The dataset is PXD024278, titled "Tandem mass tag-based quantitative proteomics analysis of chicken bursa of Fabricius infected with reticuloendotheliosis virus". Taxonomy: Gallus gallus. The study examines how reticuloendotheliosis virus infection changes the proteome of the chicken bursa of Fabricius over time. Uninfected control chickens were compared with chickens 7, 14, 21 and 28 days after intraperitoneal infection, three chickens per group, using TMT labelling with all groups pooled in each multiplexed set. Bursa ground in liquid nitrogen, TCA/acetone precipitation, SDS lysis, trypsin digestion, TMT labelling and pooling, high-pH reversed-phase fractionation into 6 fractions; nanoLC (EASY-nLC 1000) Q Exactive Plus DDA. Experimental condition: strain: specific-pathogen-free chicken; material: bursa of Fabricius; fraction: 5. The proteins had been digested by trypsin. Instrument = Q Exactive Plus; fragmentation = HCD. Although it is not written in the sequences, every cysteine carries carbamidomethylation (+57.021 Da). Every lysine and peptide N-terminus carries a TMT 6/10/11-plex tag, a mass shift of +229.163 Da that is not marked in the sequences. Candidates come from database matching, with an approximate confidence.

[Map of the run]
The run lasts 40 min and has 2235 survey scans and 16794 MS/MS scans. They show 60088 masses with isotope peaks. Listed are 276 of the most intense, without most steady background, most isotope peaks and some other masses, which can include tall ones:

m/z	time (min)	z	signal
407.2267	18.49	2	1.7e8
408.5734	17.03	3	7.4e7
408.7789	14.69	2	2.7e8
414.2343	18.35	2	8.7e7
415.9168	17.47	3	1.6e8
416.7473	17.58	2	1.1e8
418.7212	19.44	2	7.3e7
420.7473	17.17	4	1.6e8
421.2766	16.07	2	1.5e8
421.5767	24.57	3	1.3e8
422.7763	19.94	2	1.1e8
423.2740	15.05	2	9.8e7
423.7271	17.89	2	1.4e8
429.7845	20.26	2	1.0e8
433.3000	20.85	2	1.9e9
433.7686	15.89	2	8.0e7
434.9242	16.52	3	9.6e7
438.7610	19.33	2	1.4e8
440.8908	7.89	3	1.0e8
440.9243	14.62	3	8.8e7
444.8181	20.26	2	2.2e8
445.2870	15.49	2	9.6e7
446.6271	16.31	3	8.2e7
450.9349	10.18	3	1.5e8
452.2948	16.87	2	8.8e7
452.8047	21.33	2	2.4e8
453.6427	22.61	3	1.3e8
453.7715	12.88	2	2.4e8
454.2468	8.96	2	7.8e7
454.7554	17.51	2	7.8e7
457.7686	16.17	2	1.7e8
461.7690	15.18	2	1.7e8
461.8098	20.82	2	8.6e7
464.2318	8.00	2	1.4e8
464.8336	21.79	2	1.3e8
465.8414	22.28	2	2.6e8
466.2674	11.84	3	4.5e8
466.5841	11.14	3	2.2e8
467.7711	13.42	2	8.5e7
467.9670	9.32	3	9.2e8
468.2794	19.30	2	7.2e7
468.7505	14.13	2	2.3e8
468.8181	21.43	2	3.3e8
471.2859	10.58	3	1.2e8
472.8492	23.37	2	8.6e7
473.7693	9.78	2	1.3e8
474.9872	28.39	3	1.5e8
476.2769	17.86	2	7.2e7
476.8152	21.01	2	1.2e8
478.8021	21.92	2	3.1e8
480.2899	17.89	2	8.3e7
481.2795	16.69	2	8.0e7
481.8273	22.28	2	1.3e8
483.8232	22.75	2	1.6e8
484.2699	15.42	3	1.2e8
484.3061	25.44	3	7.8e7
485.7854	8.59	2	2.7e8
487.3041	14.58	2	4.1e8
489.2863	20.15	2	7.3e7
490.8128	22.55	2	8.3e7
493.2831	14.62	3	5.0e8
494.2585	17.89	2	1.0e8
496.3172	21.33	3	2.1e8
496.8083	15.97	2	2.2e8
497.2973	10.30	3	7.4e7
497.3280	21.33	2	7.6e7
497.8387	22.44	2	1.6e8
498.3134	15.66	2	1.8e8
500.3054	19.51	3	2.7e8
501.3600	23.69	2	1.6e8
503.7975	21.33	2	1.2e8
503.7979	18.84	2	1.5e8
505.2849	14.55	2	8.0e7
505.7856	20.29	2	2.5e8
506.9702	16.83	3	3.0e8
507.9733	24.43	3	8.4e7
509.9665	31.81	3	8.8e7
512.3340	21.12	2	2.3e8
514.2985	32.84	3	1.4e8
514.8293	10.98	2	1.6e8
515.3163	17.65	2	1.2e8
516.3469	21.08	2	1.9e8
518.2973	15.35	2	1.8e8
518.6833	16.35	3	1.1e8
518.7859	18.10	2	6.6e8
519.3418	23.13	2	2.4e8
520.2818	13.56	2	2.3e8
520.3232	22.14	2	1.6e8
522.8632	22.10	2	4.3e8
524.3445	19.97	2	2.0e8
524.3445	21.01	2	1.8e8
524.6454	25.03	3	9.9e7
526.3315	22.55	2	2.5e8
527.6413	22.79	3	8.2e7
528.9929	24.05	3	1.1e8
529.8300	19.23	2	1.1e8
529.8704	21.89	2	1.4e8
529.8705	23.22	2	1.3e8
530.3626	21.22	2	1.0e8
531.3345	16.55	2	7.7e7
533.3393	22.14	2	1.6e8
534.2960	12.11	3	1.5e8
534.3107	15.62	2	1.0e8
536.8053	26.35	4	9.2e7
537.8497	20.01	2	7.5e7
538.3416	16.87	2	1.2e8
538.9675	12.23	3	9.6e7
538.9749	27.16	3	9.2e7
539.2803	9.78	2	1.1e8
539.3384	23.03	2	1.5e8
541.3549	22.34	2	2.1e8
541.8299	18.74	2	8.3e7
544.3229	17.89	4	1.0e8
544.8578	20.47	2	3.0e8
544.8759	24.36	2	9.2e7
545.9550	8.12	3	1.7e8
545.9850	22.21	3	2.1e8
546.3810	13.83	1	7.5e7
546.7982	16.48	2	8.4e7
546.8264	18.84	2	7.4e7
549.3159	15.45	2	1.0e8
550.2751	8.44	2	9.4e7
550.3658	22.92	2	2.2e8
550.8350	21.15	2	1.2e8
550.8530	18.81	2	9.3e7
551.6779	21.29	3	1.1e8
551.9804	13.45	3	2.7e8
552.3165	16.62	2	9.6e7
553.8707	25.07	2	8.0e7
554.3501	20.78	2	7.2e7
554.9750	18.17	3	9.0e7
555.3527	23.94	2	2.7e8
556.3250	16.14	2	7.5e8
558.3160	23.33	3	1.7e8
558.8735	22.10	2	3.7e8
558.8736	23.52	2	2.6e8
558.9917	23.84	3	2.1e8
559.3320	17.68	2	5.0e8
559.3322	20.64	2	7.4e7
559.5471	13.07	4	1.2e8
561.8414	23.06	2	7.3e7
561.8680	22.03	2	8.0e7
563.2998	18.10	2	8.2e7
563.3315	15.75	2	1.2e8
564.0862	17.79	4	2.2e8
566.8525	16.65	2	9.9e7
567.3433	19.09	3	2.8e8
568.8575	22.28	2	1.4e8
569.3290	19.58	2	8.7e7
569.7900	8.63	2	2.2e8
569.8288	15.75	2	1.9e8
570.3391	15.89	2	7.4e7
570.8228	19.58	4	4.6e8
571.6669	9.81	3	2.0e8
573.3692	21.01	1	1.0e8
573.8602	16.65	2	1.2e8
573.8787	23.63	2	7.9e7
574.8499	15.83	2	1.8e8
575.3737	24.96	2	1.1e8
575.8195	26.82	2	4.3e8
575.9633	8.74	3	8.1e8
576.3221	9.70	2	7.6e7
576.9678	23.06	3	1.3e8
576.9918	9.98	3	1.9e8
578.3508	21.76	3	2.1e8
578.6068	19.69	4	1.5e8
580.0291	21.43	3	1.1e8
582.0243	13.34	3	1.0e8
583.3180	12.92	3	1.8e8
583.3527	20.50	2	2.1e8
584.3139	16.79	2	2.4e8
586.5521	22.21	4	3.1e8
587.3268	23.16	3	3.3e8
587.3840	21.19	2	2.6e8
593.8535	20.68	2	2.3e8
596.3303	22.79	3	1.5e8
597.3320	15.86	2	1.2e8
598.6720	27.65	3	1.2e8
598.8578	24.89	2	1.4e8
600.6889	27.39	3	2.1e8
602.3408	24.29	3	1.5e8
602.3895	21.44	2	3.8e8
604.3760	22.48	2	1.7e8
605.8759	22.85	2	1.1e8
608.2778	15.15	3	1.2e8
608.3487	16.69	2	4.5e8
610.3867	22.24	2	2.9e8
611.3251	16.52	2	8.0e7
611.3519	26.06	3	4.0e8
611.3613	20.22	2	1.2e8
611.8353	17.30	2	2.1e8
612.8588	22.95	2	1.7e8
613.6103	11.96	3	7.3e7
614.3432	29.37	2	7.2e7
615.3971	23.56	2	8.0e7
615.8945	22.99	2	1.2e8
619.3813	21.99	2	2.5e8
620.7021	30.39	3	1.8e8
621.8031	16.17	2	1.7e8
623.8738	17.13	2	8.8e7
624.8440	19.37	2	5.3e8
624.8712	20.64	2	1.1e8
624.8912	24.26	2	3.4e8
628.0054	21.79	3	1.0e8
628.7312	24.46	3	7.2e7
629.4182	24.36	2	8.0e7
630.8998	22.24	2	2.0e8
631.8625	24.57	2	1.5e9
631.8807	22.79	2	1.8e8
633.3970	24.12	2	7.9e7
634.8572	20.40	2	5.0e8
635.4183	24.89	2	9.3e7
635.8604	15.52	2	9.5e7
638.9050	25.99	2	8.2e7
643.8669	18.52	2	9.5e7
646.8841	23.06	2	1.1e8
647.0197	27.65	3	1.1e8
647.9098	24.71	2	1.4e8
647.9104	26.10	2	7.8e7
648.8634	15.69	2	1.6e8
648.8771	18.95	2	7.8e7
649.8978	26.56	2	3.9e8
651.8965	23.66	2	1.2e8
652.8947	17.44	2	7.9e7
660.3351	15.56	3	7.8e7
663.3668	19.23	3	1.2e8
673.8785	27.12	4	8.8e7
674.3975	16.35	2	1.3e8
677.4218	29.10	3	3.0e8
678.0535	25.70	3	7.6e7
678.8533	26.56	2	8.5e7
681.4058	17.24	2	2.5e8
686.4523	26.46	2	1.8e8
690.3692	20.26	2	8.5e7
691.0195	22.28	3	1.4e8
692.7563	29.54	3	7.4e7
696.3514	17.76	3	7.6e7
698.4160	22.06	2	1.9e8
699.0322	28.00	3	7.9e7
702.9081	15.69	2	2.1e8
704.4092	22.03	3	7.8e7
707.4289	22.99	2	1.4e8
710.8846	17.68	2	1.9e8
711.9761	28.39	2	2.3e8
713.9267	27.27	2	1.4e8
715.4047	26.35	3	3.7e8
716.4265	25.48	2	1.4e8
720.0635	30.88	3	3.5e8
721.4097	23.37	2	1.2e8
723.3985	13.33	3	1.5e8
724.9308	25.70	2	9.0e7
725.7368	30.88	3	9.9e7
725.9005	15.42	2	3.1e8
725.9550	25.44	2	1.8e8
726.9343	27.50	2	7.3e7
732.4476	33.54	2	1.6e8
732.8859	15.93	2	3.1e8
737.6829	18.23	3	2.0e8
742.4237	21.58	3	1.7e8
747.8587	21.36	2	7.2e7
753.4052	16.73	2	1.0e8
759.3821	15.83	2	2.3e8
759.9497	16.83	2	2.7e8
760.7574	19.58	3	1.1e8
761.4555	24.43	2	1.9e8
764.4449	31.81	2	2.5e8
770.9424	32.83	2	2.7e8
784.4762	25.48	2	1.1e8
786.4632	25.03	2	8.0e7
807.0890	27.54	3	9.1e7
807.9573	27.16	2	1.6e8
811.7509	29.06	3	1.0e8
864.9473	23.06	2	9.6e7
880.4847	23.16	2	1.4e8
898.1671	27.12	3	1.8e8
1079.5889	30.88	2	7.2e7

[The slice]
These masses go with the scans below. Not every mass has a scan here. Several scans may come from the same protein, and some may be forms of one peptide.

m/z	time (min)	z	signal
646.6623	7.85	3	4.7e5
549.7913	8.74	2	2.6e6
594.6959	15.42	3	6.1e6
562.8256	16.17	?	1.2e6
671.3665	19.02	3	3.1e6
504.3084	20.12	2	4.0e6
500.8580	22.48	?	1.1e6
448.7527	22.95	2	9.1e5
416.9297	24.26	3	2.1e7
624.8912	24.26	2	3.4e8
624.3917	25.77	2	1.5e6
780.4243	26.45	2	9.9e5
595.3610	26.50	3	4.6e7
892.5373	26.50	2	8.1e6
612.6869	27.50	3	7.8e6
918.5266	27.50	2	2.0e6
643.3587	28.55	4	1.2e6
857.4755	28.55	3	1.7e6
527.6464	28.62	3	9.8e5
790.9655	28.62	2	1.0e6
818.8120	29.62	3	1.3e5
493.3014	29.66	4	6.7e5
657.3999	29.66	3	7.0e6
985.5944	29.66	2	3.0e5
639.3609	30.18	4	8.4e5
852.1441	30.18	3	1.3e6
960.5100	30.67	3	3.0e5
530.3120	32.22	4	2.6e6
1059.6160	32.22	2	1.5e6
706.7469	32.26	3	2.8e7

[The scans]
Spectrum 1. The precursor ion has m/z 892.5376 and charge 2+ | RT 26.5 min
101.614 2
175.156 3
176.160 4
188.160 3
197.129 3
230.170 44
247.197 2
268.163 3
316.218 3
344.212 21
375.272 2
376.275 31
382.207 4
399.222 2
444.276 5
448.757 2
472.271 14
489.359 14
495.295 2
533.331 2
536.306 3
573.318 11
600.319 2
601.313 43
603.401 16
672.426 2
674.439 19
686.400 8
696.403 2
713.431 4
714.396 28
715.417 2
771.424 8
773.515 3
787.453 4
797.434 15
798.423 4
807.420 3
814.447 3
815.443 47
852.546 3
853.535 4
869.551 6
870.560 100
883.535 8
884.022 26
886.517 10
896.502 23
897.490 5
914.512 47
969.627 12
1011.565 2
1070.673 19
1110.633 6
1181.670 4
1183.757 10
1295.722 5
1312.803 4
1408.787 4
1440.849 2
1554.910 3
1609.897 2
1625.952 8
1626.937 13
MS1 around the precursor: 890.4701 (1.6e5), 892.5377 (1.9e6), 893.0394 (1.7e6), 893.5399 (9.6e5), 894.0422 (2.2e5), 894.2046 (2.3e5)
What it could be:
- NQEITVPVANLK	0.99
From: Nucleophosmin/nucleoplasmin 3 (NPM3, A0A8V0ZN24)
Peak annotations:
- int(VP), 197.13
- tag ion, 230.17
- int(PVA), 268.16
- a1, 316.22
- b1, 344.21
- y1, 376.28
- int(PVAN), 382.21
- a2, 444.28
- b2, 472.27
- y2, 489.36
- int(PVANL), 495.30
- a3, 573.32
- b3, 601.31
- y3, 603.40
- y4, 674.44
- a4, 686.40
- b4, 714.40
- a5, 787.45
- b5-H2O, 797.43
- b5-NH3, 798.42
- b5, 815.44
- y6-NH3, 853.54
- y6, 870.56
- precursor-H2O++, 883.54
- precursor-NH3++, 884.02
- a6, 886.52
- b6-H2O, 896.50
- b6-NH3, 897.49
- b6, 914.51
- y7, 969.63
- b7, 1011.57
- y8, 1070.67
- b8, 1110.63
- b9, 1181.67
- y9, 1183.76
- b10, 1295.72
- y10, 1312.80
- b11, 1408.79
- y11, 1440.85

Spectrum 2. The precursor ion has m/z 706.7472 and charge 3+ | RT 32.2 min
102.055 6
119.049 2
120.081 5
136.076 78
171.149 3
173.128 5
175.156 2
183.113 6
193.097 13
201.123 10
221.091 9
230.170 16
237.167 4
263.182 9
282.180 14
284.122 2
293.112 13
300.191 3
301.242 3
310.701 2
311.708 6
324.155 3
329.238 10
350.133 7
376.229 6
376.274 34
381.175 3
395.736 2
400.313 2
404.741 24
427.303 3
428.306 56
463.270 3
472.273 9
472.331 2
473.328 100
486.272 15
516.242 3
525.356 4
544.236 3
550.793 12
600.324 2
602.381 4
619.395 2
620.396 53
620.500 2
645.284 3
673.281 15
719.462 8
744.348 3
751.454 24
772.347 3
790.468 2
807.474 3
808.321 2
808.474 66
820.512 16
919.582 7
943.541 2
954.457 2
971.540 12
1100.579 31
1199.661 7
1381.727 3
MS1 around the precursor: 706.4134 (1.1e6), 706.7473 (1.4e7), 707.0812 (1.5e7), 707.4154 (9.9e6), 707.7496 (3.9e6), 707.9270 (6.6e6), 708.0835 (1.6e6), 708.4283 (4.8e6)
What it could be:
- VVPPEGYEVVTVFPK	0.99
From: PDZ and LIM domain 1 (PDLIM1, A0A8V0ZLR0)
Peak annotations:
- immonium E, 102.06
- immonium F, 120.08
- immonium Y, 136.08
- int(VT-CO), 173.13
- int(VT-H2O), 183.11
- int(GY-CO), 193.10
- int(VT), 201.12
- int(GY), 221.09
- tag ion, 230.17
- y2++, 237.17
- int(VVT-H2O), 282.18
- int(PEG), 284.12
- int(YE), 293.11
- int(VVT), 300.19
- a1, 301.24
- y3++, 310.70
- int(PPE), 324.16
- b1, 329.24
- int(EGY), 350.13
- y1, 376.27
- int(PPEG), 381.18
- a2, 400.31
- b2, 428.31
- y2, 473.33
- b3, 525.36
- int(PPEGY), 544.24
- y3-H2O, 602.38
- y3, 620.40
- int(PPEGYE), 673.28
- y4, 719.46
- b5, 751.45
- b6-H2O, 790.47
- b6, 808.47
- y5, 820.51
- y6, 919.58
- a7, 943.54
- b7, 971.54
- b8, 1100.58

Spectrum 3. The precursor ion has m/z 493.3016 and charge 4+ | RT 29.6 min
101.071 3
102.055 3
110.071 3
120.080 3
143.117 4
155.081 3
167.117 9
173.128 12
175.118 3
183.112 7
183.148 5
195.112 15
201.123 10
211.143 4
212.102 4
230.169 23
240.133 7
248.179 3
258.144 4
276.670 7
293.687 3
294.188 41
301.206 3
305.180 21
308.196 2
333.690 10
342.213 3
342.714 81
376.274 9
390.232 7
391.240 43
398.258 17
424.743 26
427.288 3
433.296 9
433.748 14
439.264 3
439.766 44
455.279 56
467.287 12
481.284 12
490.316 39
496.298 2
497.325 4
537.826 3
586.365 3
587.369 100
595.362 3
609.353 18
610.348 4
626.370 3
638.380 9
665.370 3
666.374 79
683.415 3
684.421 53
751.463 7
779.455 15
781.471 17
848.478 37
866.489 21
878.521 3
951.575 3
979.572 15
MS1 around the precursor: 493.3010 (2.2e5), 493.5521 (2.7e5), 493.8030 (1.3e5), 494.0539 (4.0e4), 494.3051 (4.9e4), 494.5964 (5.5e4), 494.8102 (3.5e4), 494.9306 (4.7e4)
What it could be:
- PAGPGGLSLLPPPPGGK	0.99
From: NECAP endocytosis associated 2 (NECAP2, A0A8V0ZDW5)
Peak annotations:
- int(GP), 155.08
- int(PP-CO), 167.12
- int(LS-CO), 173.13
- int(LS-H2O), 183.11
- int(LP-CO), 183.15
- int(PP), 195.11
- int(LS), 201.12
- int(LP), 211.14
- int(GPG), 212.10
- tag ion, 230.17
- int(GLS-H2O), 240.13
- int(GLS), 258.14
- y4++, 294.19
- int(LPP), 308.20
- y5++, 342.71
- y1, 376.27
- y6++, 391.24
- b2, 398.26
- a3, 427.29
- y2, 433.30
- y7++, 439.77
- b3, 455.28
- y3, 490.32
- y4, 587.37
- b5, 609.35
- a6, 638.38
- b6, 666.37
- y5, 684.42
- a7, 751.46
- b7, 779.46
- y6, 781.47
- b8-H2O, 848.48
- b8, 866.49
- y7, 878.52
- a9, 951.58
- b9, 979.57

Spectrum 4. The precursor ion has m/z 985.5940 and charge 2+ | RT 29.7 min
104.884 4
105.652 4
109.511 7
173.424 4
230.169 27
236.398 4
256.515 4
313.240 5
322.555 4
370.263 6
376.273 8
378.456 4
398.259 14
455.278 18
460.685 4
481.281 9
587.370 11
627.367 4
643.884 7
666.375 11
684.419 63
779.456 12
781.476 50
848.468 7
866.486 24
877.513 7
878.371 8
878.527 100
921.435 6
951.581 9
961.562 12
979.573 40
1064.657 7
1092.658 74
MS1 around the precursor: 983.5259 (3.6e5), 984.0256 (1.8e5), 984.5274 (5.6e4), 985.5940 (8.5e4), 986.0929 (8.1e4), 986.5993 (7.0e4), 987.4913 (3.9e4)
The same neutral mass as scan 3, at another charge and at about the same time. Shared peaks include scan 3's b7, b8, b9, y1, y4, y5, y6 and y7.
What it could be:
- PAGPGGLSLLPPPPGGK	0.99
From: NECAP endocytosis associated 2 (NECAP2, A0A8V0ZDW5)
Peak annotations:
- tag ion, 230.17
- a2, 370.26
- y1, 376.27
- b2, 398.26
- b3, 455.28
- y4, 587.37
- b6, 666.38
- y5, 684.42
- b7, 779.46
- y6, 781.48
- b8, 866.49
- y7, 878.53
- a9, 951.58
- b9-H2O, 961.56
- b9, 979.57
- a10, 1064.66
- b10, 1092.66

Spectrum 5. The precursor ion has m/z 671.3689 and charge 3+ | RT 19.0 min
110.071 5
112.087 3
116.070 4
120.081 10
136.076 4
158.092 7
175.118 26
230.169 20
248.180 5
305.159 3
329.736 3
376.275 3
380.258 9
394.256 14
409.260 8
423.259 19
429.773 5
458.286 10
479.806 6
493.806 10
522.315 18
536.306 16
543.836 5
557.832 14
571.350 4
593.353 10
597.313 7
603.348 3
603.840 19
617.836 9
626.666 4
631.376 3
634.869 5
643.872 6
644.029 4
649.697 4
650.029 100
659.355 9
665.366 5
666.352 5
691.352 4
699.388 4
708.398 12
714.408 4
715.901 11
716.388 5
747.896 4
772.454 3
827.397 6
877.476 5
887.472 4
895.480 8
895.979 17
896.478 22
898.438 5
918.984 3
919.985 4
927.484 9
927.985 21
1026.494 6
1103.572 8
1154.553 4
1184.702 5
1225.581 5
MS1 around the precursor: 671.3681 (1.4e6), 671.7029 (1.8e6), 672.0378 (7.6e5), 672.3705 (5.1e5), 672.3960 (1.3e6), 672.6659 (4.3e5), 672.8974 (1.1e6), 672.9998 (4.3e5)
What it could be:
- KAEAGAGAATEFQFR	0.99
From: Ribosomal protein S10 (RPS10, E1C4N0)
Peak annotations:
- immonium R-NH3, 112.09
- immonium F, 120.08
- y1-NH3, 158.09
- y1, 175.12
- tag ion, 230.17
- y2-NH3, 305.16
- b2++, 329.74
- b3++, 394.26
- b4++, 429.77
- b5++, 458.29
- b6++, 493.81
- b7++, 522.32
- b8++, 557.83
- b9++, 593.35
- y4, 597.31
- b10-H2O++, 634.87
- b10++, 643.87
- precursor-H2O+++, 665.37
- b11-H2O++, 699.39
- b11++, 708.40
- y6, 827.40
- y7, 898.44
- y9, 1026.49
- y11, 1154.55
- y12, 1225.58

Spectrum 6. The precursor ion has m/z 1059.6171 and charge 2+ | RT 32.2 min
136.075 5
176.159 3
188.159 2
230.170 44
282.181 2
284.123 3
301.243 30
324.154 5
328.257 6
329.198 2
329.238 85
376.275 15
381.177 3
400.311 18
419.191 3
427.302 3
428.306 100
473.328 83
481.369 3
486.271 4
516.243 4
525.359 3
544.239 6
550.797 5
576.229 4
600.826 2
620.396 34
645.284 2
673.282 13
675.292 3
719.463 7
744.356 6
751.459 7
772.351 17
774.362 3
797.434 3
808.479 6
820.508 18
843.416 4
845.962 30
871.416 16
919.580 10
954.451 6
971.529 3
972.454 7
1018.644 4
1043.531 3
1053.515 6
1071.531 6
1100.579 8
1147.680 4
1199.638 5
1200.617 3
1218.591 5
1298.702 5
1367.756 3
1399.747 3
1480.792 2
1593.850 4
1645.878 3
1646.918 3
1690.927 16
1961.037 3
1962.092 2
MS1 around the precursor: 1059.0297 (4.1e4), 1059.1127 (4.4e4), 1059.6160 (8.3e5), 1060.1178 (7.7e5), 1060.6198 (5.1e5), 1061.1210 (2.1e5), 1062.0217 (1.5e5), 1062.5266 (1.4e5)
The same neutral mass as scan 2, in a different charge state and at about the same time. Recurring here: scan 2's b7, b8, y1, y2, y3, y4, y5 and y6.
What it could be:
- VVPPEGYEVVTVFPK	0.99
From: PDZ and LIM domain 1 (PDLIM1, A0A8V0ZLR0)
Peak annotations:
- immonium Y, 136.08
- tag ion, 230.17
- int(PEG), 284.12
- a1, 301.24
- int(PPE), 324.15
- b1, 329.24
- y1, 376.28
- int(PPEG), 381.18
- a2, 400.31
- b2, 428.31
- y2, 473.33
- b3, 525.36
- int(PPEGY), 544.24
- int(PEGYE), 576.23
- y3, 620.40
- int(PPEGYE), 673.28
- int(PEGYEV), 675.29
- y4, 719.46
- b5, 751.46
- y12++, 797.43
- b6, 808.48
- y5, 820.51
- y13++, 845.96
- y6, 919.58
- b7, 971.53
- y7, 1018.64
- b8, 1100.58
- y8, 1147.68
- b9, 1199.64
- b10, 1298.70
- y10, 1367.76
- b11, 1399.75
- y12, 1593.85
- b13, 1645.88
- y13, 1690.93

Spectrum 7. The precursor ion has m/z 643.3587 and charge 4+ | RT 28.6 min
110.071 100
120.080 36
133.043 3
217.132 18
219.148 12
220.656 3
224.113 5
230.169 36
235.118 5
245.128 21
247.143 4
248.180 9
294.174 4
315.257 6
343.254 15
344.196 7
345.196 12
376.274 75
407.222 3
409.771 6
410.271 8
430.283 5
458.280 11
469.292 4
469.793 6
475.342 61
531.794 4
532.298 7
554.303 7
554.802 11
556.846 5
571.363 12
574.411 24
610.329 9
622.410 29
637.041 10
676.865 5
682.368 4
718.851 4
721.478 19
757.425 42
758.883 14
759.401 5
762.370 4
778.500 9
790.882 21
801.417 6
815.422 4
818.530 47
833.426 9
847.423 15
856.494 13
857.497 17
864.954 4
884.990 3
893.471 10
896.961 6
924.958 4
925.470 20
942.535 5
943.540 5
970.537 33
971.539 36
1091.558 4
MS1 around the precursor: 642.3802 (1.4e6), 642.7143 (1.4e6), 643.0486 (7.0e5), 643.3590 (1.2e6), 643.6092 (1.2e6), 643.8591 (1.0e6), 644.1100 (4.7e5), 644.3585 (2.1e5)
What it could be:
- LPM[Oxidation]CDKCGSGIVGVFVK	0.99
From: PDZ and LIM domain 1 (PDLIM1, A0A8V0ZLR0)
Peak annotations:
- immonium F, 120.08
- immonium C(cam), 133.04
- tag ion, 230.17
- a1, 315.26
- b1, 343.25
- y1, 376.27
- y2, 475.34
- b6++, 610.33
- y3, 622.41
- b8++, 718.85
- y4, 721.48
- b9++, 762.37
- y5, 778.50
- b10++, 790.88
- b11++, 847.42
- b12++, 896.96
- b13++, 925.47
Another precursor seems to contribute: DILADVNHPFVVK (3+, m/z 642.38): b2 458.28, b3 571.36, y3 574.41, b5 757.43, y5 818.53, b6 856.49, b7 970.54

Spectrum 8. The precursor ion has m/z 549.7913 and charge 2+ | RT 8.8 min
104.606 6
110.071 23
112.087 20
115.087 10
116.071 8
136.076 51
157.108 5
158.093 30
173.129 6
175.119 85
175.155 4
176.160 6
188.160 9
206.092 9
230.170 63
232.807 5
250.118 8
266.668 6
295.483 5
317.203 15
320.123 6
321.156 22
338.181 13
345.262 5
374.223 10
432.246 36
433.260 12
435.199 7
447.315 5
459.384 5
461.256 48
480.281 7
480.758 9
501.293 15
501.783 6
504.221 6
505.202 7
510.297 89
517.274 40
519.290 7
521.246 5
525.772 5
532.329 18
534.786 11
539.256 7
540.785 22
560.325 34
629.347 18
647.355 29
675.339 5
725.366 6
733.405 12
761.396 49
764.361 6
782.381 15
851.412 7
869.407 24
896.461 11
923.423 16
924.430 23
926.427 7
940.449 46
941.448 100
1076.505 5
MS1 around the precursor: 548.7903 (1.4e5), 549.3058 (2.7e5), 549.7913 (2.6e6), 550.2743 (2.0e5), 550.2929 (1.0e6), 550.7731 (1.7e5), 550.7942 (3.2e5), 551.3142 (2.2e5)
What it could be:
- SGSVSNYR	0.99
From: 5'-AMP-activated protein kinase catalytic subunit alpha-1 (PRKAA1, Q2PUH1)
Peak annotations:
- immonium R-NH3, 112.09
- immonium Y, 136.08
- y1-H2O, 157.11
- y1-NH3, 158.09
- y1, 175.12
- tag ion, 230.17
- b1, 317.20
- y2-NH3, 321.16
- y2, 338.18
- b2, 374.22
- a3, 433.26
- y3-NH3, 435.20
- b3, 461.26
- y4-H2O, 521.25
- a4, 532.33
- y4, 539.26
- precursor-H2O++, 540.79
- b4, 560.33
- b5-H2O, 629.35
- b5, 647.36
- y6, 725.37
- a6, 733.41
- b6, 761.40
- y7-H2O, 764.36
- y7, 782.38

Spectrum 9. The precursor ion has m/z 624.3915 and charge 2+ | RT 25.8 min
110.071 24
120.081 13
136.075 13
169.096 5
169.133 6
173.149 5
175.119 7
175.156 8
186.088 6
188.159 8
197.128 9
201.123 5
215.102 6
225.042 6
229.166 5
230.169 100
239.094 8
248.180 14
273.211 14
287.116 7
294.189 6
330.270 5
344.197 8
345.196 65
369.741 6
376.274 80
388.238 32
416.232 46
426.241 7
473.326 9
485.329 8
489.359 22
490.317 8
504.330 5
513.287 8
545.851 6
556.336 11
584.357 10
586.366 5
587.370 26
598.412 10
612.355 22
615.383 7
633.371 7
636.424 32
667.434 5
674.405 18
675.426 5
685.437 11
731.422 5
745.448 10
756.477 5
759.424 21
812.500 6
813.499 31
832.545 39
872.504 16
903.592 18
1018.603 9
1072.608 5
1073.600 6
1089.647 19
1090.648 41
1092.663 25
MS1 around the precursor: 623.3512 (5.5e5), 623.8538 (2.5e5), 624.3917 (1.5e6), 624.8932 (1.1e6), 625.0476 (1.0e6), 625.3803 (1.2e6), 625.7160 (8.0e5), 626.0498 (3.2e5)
What it could be:
- DAPVFLK	0.99
From: FAST kinase domains 2 (FASTKD2, E1BSE6)
Peak annotations:
- immonium F, 120.08
- int(AP), 169.10
- int(PV-CO), 169.13
- int(PV), 197.13
- tag ion, 230.17
- int(PVF), 344.20
- b1, 345.20
- y1, 376.27
- a2, 388.24
- b2, 416.23
- y2, 489.36
- b3, 513.29
- a4, 584.36
- b4, 612.36
- precursor-H2O++, 615.38
- y3, 636.42
- a5, 731.42
- b5, 759.42
- y5, 832.55
- b6, 872.50
- y6, 903.59

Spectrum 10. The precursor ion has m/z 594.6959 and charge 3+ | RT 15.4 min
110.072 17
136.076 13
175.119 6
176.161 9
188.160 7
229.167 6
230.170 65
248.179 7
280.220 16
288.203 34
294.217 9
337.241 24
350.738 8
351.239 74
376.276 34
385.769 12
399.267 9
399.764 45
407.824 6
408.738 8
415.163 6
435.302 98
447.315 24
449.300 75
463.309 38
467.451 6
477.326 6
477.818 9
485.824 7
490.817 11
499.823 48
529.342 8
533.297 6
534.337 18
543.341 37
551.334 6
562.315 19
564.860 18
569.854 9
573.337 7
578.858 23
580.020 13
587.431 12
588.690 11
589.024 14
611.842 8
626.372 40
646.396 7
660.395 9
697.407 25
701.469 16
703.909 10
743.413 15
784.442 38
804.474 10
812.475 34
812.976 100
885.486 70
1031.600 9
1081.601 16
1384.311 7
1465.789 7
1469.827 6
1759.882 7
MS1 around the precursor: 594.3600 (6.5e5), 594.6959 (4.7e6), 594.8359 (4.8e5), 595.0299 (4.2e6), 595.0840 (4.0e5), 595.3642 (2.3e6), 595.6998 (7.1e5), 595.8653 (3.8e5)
What it could be:
- KNPVTSAYSK	0.99
From: 5'-AMP-activated protein kinase catalytic subunit alpha-1 (PRKAA1, Q2PUH1)
Peak annotations:
- immonium Y, 136.08
- tag ion, 230.17
- b1++, 294.22
- b2++, 351.24
- y1, 376.28
- b3++, 399.76
- b4++, 449.30
- y2, 463.31
- b5-H2O++, 490.82
- b5++, 499.82
- b6-H2O++, 534.34
- b6++, 543.34
- b7-H2O++, 569.85
- b7++, 578.86
- b1, 587.43
- precursor-H2O+++, 588.69
- precursor-NH3+++, 589.02
- y3, 626.37
- b8++, 660.40
- y4, 697.41
- b2, 701.47
- b9++, 703.91
- y5, 784.44
- y6, 885.49
- y8, 1081.60

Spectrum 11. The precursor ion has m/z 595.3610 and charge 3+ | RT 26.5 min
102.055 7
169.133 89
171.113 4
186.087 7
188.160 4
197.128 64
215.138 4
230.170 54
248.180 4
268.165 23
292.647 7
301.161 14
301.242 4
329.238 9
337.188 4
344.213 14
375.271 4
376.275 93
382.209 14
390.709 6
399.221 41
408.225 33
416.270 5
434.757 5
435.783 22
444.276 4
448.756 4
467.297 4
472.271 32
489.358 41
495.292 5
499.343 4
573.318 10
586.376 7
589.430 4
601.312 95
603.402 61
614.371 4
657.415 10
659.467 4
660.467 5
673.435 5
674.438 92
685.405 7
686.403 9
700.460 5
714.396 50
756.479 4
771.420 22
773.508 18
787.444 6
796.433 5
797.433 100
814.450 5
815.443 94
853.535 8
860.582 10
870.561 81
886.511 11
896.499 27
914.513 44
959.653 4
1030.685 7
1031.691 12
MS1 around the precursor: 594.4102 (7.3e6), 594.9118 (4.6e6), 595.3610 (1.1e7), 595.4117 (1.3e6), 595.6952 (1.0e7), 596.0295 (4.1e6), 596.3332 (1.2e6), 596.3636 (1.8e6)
Same neutral mass as scan 1, in a different charge state and at about the same time. The peaks in common include that scan's b4, b5, b6, y1, y2, y3, y4 and y6.
What it could be:
- NQEITVPVANLK	0.99
From: Nucleophosmin/nucleoplasmin 3 (NPM3, A0A8V0ZN24)
Peak annotations:
- immonium E, 102.06
- int(VP-CO), 169.13
- int(VA), 171.11
- int(AN), 186.09
- int(VP), 197.13
- int(IT), 215.14
- tag ion, 230.17
- int(PVA), 268.17
- b1, 344.21
- y1, 376.28
- int(PVAN), 382.21
- y6++, 435.78
- a2, 444.28
- b2, 472.27
- y2, 489.36
- int(PVANL), 495.29
- a3, 573.32
- y3-NH3, 586.38
- b3, 601.31
- y3, 603.40
- y4-NH3, 657.42
- y4, 674.44
- a4, 686.40
- b4, 714.40
- y5-NH3, 756.48
- y5, 773.51
- a5, 787.44
- b5-H2O, 797.43
- b5, 815.44
- y6-NH3, 853.54
- y6, 870.56
- a6, 886.51
- b6-H2O, 896.50
- b6, 914.51

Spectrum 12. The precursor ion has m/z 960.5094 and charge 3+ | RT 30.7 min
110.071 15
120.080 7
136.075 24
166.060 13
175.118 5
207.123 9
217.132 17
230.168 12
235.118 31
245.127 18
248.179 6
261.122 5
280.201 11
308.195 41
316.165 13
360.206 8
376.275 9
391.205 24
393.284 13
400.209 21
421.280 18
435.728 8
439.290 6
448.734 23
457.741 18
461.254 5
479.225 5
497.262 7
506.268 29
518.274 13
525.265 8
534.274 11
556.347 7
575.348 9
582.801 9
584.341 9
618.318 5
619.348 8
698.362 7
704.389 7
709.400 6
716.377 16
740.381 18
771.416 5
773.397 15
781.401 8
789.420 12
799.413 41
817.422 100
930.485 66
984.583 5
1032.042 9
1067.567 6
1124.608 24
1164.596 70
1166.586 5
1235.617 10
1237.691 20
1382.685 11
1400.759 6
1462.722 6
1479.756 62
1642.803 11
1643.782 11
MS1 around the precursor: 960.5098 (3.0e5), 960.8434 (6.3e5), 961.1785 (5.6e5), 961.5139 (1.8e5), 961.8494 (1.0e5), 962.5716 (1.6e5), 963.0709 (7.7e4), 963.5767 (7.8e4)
What it could be: no confident match

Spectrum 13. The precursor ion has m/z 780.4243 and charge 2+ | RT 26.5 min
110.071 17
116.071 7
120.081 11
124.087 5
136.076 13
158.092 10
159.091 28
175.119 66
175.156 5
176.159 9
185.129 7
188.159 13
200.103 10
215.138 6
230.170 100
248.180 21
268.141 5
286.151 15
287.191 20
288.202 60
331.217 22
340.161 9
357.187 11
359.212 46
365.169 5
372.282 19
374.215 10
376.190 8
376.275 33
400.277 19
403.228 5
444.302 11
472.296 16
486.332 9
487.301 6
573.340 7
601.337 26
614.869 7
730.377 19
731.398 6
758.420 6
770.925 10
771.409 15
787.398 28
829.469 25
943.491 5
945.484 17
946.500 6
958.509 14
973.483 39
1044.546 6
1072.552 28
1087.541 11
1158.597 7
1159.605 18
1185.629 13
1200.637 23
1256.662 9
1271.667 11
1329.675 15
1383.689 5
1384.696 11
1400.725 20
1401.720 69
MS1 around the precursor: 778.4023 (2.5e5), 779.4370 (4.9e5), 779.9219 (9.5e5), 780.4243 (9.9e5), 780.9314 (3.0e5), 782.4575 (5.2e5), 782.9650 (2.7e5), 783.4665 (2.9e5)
What it could be:
- ELEEGWVLAQR via the M+1 peak	0.99
From: HECT domain E3 ubiquitin protein ligase 3 (HECTD3, A0A8V1A9U3)
Peak annotations:
- y1-NH3, 158.09
- immonium W, 159.09
- y1, 175.12
- int(LA), 185.13
- int(AQ), 200.10
- tag ion, 230.17
- y2-NH3, 286.15
- a1, 331.22
- y3-NH3, 357.19
- b1, 359.21
- y3, 374.22
- a2, 444.30
- b2, 472.30
- y4, 487.30
- a3, 573.34
- b3, 601.34
- b4, 730.38
- precursor-H2O++, 770.93
- precursor-NH3++, 771.41
- b5, 787.40
- y7, 829.47
- a6, 945.48
- y8, 958.51
- b6, 973.48
- b7, 1072.55
- y9, 1087.54
- b8, 1185.63
- y10, 1200.64
- b9, 1256.66

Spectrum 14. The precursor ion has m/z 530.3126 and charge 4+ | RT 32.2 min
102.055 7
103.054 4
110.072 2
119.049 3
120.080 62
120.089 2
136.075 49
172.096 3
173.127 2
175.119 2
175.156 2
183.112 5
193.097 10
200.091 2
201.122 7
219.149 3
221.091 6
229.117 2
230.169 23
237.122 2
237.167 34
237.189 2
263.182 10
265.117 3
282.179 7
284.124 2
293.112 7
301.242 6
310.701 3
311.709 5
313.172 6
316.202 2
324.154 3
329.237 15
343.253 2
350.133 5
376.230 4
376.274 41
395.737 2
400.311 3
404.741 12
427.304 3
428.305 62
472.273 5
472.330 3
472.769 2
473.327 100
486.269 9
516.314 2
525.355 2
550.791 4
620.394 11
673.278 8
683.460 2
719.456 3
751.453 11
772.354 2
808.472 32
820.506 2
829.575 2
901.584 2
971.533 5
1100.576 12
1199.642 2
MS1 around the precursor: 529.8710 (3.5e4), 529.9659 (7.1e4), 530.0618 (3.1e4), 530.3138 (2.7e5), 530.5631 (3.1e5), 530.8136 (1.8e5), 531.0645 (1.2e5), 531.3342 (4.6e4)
The same neutral mass as scan 2, at another charge and at about the same time. The peaks in common include scan 2's b8, y1, y2, y2++, y3, y3++, y4 and y5.
What it could be:
- VVPPEGYEVVTVFPK	0.99
From: PDZ and LIM domain 1 (PDLIM1, A0A8V0ZLR0)
Peak annotations:
- immonium E, 102.06
- immonium F, 120.08
- immonium Y, 136.08
- int(VT-CO), 173.13
- int(VT-H2O), 183.11
- int(GY-CO), 193.10
- int(VT), 201.12
- int(GY), 221.09
- int(EV), 229.12
- tag ion, 230.17
- y2++, 237.17
- int(YE-CO), 265.12
- int(PEG), 284.12
- int(YE), 293.11
- a1, 301.24
- y3++, 310.70
- int(PPE), 324.15
- b1, 329.24
- int(EGY), 350.13
- y1, 376.27
- a2, 400.31
- b2, 428.31
- y2, 473.33
- b3, 525.36
- y3, 620.39
- int(PPEGYE), 673.28
- y4, 719.46
- b5, 751.45
- b6, 808.47
- y5, 820.51
- b7, 971.53
- b8, 1100.58
- b9, 1199.64

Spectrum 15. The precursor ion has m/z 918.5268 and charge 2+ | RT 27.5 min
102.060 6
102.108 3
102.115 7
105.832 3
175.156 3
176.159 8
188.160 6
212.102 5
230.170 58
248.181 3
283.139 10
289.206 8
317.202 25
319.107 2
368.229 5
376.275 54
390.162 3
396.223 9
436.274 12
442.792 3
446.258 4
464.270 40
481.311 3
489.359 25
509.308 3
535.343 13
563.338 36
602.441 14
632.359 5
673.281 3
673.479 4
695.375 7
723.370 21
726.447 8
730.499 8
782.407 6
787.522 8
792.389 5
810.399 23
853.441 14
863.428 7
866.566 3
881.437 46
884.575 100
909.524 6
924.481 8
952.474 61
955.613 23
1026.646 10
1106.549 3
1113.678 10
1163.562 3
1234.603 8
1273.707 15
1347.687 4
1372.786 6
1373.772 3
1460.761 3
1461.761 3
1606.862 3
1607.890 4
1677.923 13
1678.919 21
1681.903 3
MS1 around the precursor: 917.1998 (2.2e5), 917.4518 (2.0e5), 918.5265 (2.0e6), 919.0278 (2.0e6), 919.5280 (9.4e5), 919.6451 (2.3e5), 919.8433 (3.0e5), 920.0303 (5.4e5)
What it could be:
- SFVCSAAPGGALLK	0.99
From: Ig-like domain-containing protein (A0A8V0XLK0)
Peak annotations:
- int(PGG), 212.10
- tag ion, 230.17
- int(APGG), 283.14
- a1, 289.21
- b1, 317.20
- int(CSA), 319.11
- y1, 376.28
- int(PGGAL), 396.22
- a2, 436.27
- y7++, 442.79
- b2-H2O, 446.26
- b2, 464.27
- y2, 489.36
- int(PGGALL), 509.31
- a3, 535.34
- b3, 563.34
- y3, 602.44
- y4, 673.48
- a4, 695.38
- b4, 723.37
- y5, 730.50
- a5, 782.41
- y6, 787.52
- b5-H2O, 792.39
- b5, 810.40
- a6, 853.44
- b6-H2O, 863.43
- b6, 881.44
- y7, 884.58
- precursor-H2O++, 909.52
- a7, 924.48
- b7, 952.47
- y8, 955.61
- y9, 1026.65
- b9, 1106.55
- y10, 1113.68
- b10, 1163.56
- b11, 1234.60
- y11, 1273.71
- b12, 1347.69
- y12, 1372.79
- b13, 1460.76
- b13 isotope, 1461.76

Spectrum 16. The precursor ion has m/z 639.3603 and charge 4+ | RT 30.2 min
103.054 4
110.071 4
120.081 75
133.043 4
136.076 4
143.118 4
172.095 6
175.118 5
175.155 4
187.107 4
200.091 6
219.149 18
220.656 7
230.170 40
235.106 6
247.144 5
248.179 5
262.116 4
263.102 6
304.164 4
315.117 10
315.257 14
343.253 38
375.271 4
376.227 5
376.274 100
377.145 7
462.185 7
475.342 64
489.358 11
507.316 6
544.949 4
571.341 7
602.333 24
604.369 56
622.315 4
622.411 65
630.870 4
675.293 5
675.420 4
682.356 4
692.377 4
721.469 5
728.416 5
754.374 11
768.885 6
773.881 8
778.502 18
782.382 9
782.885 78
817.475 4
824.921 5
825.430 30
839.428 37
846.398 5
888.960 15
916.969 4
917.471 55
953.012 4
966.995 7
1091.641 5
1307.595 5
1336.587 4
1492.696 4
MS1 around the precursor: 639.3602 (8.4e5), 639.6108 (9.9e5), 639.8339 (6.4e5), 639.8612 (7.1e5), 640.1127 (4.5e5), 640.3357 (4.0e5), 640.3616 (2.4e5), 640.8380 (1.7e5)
Compared with scan 7, this peptide measures about 15.99 Da lighter. The peaks in common include that scan's b1, y1, y2, y3 and y5. Shifted by that mass, divided by the ion's charge: scan 7's b6++ to 602.33, b9++ to 754.37, b10++ to 782.89, b11++ to 839.43, b12++ to 888.96.
What it could be:
- LPMCDKCGSGIVGVFVK	0.99
From: PDZ and LIM domain 1 (PDLIM1, A0A8V0ZLR0)
Peak annotations:
- immonium F, 120.08
- immonium C(cam), 133.04
- int(VF-CO), 219.15
- tag ion, 230.17
- int(VF), 247.14
- int(GVF), 304.16
- a1, 315.26
- b1, 343.25
- y1, 376.27
- y2, 475.34
- b3, 571.34
- b6++, 602.33
- y3, 622.41
- b9++, 754.37
- b10-H2O++, 773.88
- y5, 778.50
- b10++, 782.89
- b11++, 839.43
- b5, 846.40
- b12++, 888.96
- b13++, 917.47

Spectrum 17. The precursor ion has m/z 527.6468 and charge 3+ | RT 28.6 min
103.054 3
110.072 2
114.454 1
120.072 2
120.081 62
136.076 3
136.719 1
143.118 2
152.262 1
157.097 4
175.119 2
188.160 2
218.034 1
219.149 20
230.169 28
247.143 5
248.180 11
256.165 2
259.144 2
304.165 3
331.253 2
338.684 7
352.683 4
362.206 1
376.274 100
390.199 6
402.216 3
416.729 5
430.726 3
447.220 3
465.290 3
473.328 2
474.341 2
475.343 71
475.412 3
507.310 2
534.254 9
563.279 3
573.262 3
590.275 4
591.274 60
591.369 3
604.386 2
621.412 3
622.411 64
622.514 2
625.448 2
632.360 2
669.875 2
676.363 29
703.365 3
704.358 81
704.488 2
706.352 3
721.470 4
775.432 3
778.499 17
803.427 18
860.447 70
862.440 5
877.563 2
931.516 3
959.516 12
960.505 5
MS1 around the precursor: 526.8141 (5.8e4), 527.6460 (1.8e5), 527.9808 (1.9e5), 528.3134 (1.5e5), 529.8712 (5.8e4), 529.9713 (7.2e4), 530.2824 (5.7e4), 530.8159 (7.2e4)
Against scan 16, this peptide measures about 973.49 Da lighter. Shared peaks include that scan's y1, y2, y3 and y5.
What it could be:
- CGSGIVGVFVK	0.99
From: PDZ and LIM domain 1 (PDLIM1, A0A8V0ZLR0)
Peak annotations:
- immonium F, 120.08
- int(VG), 157.10
- int(VF-CO), 219.15
- tag ion, 230.17
- int(VF), 247.14
- int(VGV), 256.17
- int(GVF), 304.17
- a1, 362.21
- y1, 376.27
- b1, 390.20
- b2, 447.22
- y2, 475.34
- b3, 534.25
- a4, 563.28
- b4-H2O, 573.26
- b4, 591.27
- y3, 622.41
- a5, 676.36
- b5, 704.36
- a6, 775.43
- y5, 778.50
- b6, 803.43
- b7, 860.45
- y6, 877.56
- a8, 931.52
- b8, 959.52

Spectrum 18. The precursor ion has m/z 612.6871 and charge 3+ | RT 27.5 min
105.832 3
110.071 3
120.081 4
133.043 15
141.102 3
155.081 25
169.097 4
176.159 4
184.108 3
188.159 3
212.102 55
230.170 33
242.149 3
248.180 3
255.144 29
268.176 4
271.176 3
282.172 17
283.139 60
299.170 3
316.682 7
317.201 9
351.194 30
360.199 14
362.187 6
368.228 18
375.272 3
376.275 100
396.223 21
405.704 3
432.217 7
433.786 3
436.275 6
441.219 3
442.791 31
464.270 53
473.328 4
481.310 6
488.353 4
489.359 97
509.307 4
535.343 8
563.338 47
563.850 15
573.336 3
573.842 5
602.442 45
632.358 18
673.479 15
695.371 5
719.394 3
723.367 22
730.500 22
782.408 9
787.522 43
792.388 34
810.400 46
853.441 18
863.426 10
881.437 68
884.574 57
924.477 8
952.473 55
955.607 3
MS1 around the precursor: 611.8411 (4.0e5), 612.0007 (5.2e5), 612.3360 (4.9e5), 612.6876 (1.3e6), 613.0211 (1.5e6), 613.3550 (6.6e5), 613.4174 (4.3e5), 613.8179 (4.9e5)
The same neutral mass as scan 15, at another charge and at about the same time. The peaks in common include scan 15's y2, y3, y4, y5, y6, y7, y7++ and y8.
What it could be:
- SFVCSAAPGGALLK	0.99
From: Ig-like domain-containing protein (A0A8V0XLK0)
Peak annotations:
- immonium F, 120.08
- immonium C(cam), 133.04
- int(AP-CO), 141.10
- int(PG), 155.08
- int(AP), 169.10
- int(PGG), 212.10
- tag ion, 230.17
- int(GAL), 242.15
- int(APGG), 283.14
- int(GGAL), 299.17
- b1, 317.20
- y1, 376.28
- int(PGGAL), 396.22
- a2, 436.28
- y7++, 442.79
- b2, 464.27
- y2, 489.36
- int(PGGALL), 509.31
- a3, 535.34
- b3, 563.34
- y3, 602.44
- y4, 673.48
- a4, 695.37
- b4, 723.37
- y5, 730.50
- a5, 782.41
- y6, 787.52
- b5-H2O, 792.39
- b5, 810.40
- a6, 853.44
- b6-H2O, 863.43
- b6, 881.44
- y7, 884.57
- a7, 924.48
- b7, 952.47
- y8, 955.61

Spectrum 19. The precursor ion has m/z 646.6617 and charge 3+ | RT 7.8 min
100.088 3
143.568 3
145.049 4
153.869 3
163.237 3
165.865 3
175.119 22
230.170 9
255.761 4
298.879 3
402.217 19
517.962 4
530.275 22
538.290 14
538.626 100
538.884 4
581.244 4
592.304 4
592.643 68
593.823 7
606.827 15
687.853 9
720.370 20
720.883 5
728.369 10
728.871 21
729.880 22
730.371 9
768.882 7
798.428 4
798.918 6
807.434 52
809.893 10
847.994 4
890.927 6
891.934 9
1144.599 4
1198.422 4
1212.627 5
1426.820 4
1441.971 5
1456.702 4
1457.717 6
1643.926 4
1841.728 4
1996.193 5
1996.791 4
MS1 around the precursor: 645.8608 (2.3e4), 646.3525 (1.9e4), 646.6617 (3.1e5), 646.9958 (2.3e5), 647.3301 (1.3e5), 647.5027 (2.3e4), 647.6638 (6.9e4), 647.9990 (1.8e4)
What it could be: unassigned

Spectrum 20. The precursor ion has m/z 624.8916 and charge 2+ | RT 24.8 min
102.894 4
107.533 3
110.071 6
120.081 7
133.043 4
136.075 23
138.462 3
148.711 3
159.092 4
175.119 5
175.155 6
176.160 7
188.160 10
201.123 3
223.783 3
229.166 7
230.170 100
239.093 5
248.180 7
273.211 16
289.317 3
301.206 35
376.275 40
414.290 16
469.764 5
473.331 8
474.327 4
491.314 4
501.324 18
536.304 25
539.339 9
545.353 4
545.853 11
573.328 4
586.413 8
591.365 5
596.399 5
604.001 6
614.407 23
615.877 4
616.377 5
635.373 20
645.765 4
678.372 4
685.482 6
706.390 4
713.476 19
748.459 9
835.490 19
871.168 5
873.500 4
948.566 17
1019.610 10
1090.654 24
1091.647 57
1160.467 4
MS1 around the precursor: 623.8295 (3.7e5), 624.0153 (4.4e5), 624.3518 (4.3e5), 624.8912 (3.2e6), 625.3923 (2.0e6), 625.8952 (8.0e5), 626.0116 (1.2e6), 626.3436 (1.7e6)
What it could be:
- ALSLVCK	0.99
From: Ig-like domain-containing protein (A0A8V0XLK0)
Peak annotations:
- immonium C(cam), 133.04
- int(LS), 201.12
- tag ion, 230.17
- a1, 273.21
- b1, 301.21
- y1, 376.28
- b2, 414.29
- a3, 473.33
- b3, 501.32
- y2, 536.30
- a4, 586.41
- b4-H2O, 596.40
- b4, 614.41
- precursor-H2O++, 615.88
- precursor-NH3++, 616.38
- y3, 635.37
- a5, 685.48
- b5, 713.48
- y4, 748.46
- y5, 835.49
- b6, 873.50
- y6, 948.57

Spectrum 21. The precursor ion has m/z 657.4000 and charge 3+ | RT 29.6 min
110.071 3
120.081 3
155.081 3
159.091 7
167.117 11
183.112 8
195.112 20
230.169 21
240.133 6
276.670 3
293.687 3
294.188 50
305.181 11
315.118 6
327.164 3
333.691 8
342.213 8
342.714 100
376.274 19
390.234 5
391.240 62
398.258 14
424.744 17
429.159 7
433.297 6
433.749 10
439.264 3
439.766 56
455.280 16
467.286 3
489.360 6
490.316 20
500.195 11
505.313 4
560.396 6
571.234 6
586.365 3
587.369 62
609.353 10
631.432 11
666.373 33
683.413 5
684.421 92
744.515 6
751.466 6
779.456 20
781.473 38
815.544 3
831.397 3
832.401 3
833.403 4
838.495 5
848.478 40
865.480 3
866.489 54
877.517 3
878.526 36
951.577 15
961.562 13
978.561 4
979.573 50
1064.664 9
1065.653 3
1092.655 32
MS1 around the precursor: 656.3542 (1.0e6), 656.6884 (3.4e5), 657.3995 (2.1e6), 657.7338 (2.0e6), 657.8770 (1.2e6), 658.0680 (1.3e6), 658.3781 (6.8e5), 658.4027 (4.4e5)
Same neutral mass as scan 3, in a different charge state and at about the same time. The peaks in common include scan 3's y4, y4++, y5, y5++, y6, y6++, y7 and y7++.
What it could be:
- PAGPGGLSLLPPPPGGK	0.99
From: NECAP endocytosis associated 2 (NECAP2, A0A8V0ZDW5)
Peak annotations:
- int(GP), 155.08
- int(PP-CO), 167.12
- int(PP), 195.11
- tag ion, 230.17
- y4++, 294.19
- y5++, 342.71
- y1, 376.27
- y6++, 391.24
- b2, 398.26
- y2, 433.30
- y7++, 439.77
- b3, 455.28
- y3, 490.32
- y4, 587.37
- b5, 609.35
- b6, 666.37
- y5, 684.42
- a7, 751.47
- b7, 779.46
- y6, 781.47
- a8, 838.50
- b8-H2O, 848.48
- b8, 866.49
- y7, 878.53
- a9, 951.58
- b9-H2O, 961.56
- b9, 979.57
- a10, 1064.66
- b10, 1092.66

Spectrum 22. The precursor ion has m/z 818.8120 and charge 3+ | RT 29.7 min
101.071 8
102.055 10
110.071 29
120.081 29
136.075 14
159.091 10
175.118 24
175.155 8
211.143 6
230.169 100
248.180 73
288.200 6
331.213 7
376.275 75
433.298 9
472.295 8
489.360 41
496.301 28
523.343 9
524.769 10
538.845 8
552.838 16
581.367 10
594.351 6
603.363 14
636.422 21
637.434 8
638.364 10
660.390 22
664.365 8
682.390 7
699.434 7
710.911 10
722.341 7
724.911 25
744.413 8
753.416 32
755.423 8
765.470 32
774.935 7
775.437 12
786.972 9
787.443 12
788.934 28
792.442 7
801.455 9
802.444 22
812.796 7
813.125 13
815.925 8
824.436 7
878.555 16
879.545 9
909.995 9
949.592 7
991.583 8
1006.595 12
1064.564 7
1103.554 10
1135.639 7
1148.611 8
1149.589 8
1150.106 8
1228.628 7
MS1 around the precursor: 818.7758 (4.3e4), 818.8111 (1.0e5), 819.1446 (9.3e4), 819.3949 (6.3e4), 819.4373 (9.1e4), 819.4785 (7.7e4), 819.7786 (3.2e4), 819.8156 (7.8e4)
What it could be:
- KFQELTNEGAIEFLK	0.99
From: FAST kinase domains 2 (FASTKD2, E1BSE6)
Peak annotations:
- immonium Q, 101.07
- immonium E, 102.06
- immonium F, 120.08
- tag ion, 230.17
- y1, 376.28
- y2, 489.36
- b4++, 496.30
- b5++, 552.84
- b6-H2O++, 594.35
- b6++, 603.36
- y3, 636.42
- b7++, 660.39
- b8++, 724.91
- b9-H2O++, 744.41
- b9++, 753.42
- y4, 765.47
- b10++, 788.93
- precursor-H2O+++, 812.80
- precursor-NH3+++, 813.13
- y5, 878.56
- b12++, 910.00
- y6, 949.59
- b4, 991.58
- y7, 1006.60
- y8, 1135.64

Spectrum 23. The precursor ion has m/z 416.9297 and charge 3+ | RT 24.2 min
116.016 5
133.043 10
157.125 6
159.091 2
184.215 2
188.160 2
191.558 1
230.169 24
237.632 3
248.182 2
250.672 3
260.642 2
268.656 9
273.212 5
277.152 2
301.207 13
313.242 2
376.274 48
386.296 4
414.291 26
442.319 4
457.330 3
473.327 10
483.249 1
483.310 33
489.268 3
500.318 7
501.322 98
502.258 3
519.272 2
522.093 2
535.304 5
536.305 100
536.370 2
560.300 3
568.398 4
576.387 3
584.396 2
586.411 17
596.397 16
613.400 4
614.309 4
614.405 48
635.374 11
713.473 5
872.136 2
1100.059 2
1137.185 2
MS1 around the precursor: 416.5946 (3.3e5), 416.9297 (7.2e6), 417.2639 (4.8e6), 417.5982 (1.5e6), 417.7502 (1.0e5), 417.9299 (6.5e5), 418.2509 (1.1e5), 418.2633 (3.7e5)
Same neutral mass as scan 20, at another charge. Recurring here: scan 20's b1, b2, b3, b4, b5, y1, y2 and y3.
What it could be:
- ALSLVCK	0.99
From: Ig-like domain-containing protein (A0A8V0XLK0)
Peak annotations:
- immonium C(cam), 133.04
- tag ion, 230.17
- y2++, 268.66
- a1, 273.21
- b1, 301.21
- y1, 376.27
- a2, 386.30
- b2, 414.29
- a3, 473.33
- b3-H2O, 483.31
- b3, 501.32
- y2, 536.31
- a4, 586.41
- b4-H2O, 596.40
- b4, 614.41
- y3, 635.37
- b5, 713.47

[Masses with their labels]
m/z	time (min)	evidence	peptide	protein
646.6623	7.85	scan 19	unlabelled	-
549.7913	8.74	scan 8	SGSVSNYR	PRKAA1
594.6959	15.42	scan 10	KNPVTSAYSK	PRKAA1
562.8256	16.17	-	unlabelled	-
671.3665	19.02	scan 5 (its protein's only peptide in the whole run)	KAEAGAGAATEFQFR	RPS10 (rests on one peptide)
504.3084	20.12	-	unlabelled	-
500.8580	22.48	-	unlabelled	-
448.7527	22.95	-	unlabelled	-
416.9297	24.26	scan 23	ALSLVCK	Ig-like domain-containing protein (A0A8V0XLK0)
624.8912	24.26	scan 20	ALSLVCK	Ig-like domain-containing protein (A0A8V0XLK0)
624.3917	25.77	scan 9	DAPVFLK	FASTKD2
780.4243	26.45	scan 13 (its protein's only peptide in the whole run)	ELEEGWVLAQR via the M+1 peak	HECTD3 (rests on one peptide)
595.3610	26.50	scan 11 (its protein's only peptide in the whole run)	NQEITVPVANLK	NPM3 (rests on one peptide)
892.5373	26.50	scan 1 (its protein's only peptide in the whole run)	NQEITVPVANLK	NPM3 (rests on one peptide)
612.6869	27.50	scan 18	SFVCSAAPGGALLK	Ig-like domain-containing protein (A0A8V0XLK0)
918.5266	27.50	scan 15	SFVCSAAPGGALLK	Ig-like domain-containing protein (A0A8V0XLK0)
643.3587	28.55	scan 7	LPM[Oxidation]CDKCGSGIVGVFVK	PDLIM1
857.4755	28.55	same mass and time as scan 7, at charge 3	LPM[Oxidation]CDKCGSGIVGVFVK	PDLIM1
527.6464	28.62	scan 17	CGSGIVGVFVK	PDLIM1
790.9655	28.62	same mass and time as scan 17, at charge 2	CGSGIVGVFVK	PDLIM1
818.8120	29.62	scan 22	KFQELTNEGAIEFLK	FASTKD2
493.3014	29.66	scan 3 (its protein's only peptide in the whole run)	PAGPGGLSLLPPPPGGK	NECAP2 (rests on one peptide)
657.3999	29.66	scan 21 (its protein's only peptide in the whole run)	PAGPGGLSLLPPPPGGK	NECAP2 (rests on one peptide)
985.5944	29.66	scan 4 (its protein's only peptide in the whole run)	PAGPGGLSLLPPPPGGK	NECAP2 (rests on one peptide)
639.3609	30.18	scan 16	LPMCDKCGSGIVGVFVK	PDLIM1
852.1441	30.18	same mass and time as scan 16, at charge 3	LPMCDKCGSGIVGVFVK	PDLIM1
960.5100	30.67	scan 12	unlabelled	-
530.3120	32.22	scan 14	VVPPEGYEVVTVFPK	PDLIM1
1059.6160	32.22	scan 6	VVPPEGYEVVTVFPK	PDLIM1
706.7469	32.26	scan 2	VVPPEGYEVVTVFPK	PDLIM1

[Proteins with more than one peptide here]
- Scans 2, 6, 7, 14, 16 and 17: 3 peptides of PDZ and LIM domain 1 (PDLIM1, A0A8V0ZLR0). These scans cover residues 313-329 and 371-385 of its 385 residues.
- Scans 8 and 10: 2 peptides of 5'-AMP-activated protein kinase catalytic subunit alpha-1 (PRKAA1, Q2PUH1). These scans cover residues 449-458 and 495-502 of its 560 residues.
- Scans 9 and 22: 2 peptides of FAST kinase domains 2 (FASTKD2, E1BSE6). These scans cover residues 288-294 and 643-657 of its 677 residues.
- Scans 15, 18, 20 and 23: 2 peptides of Ig-like domain-containing protein (A0A8V0XLK0). These scans cover residues 36-42 and 213-226 of its 568 residues.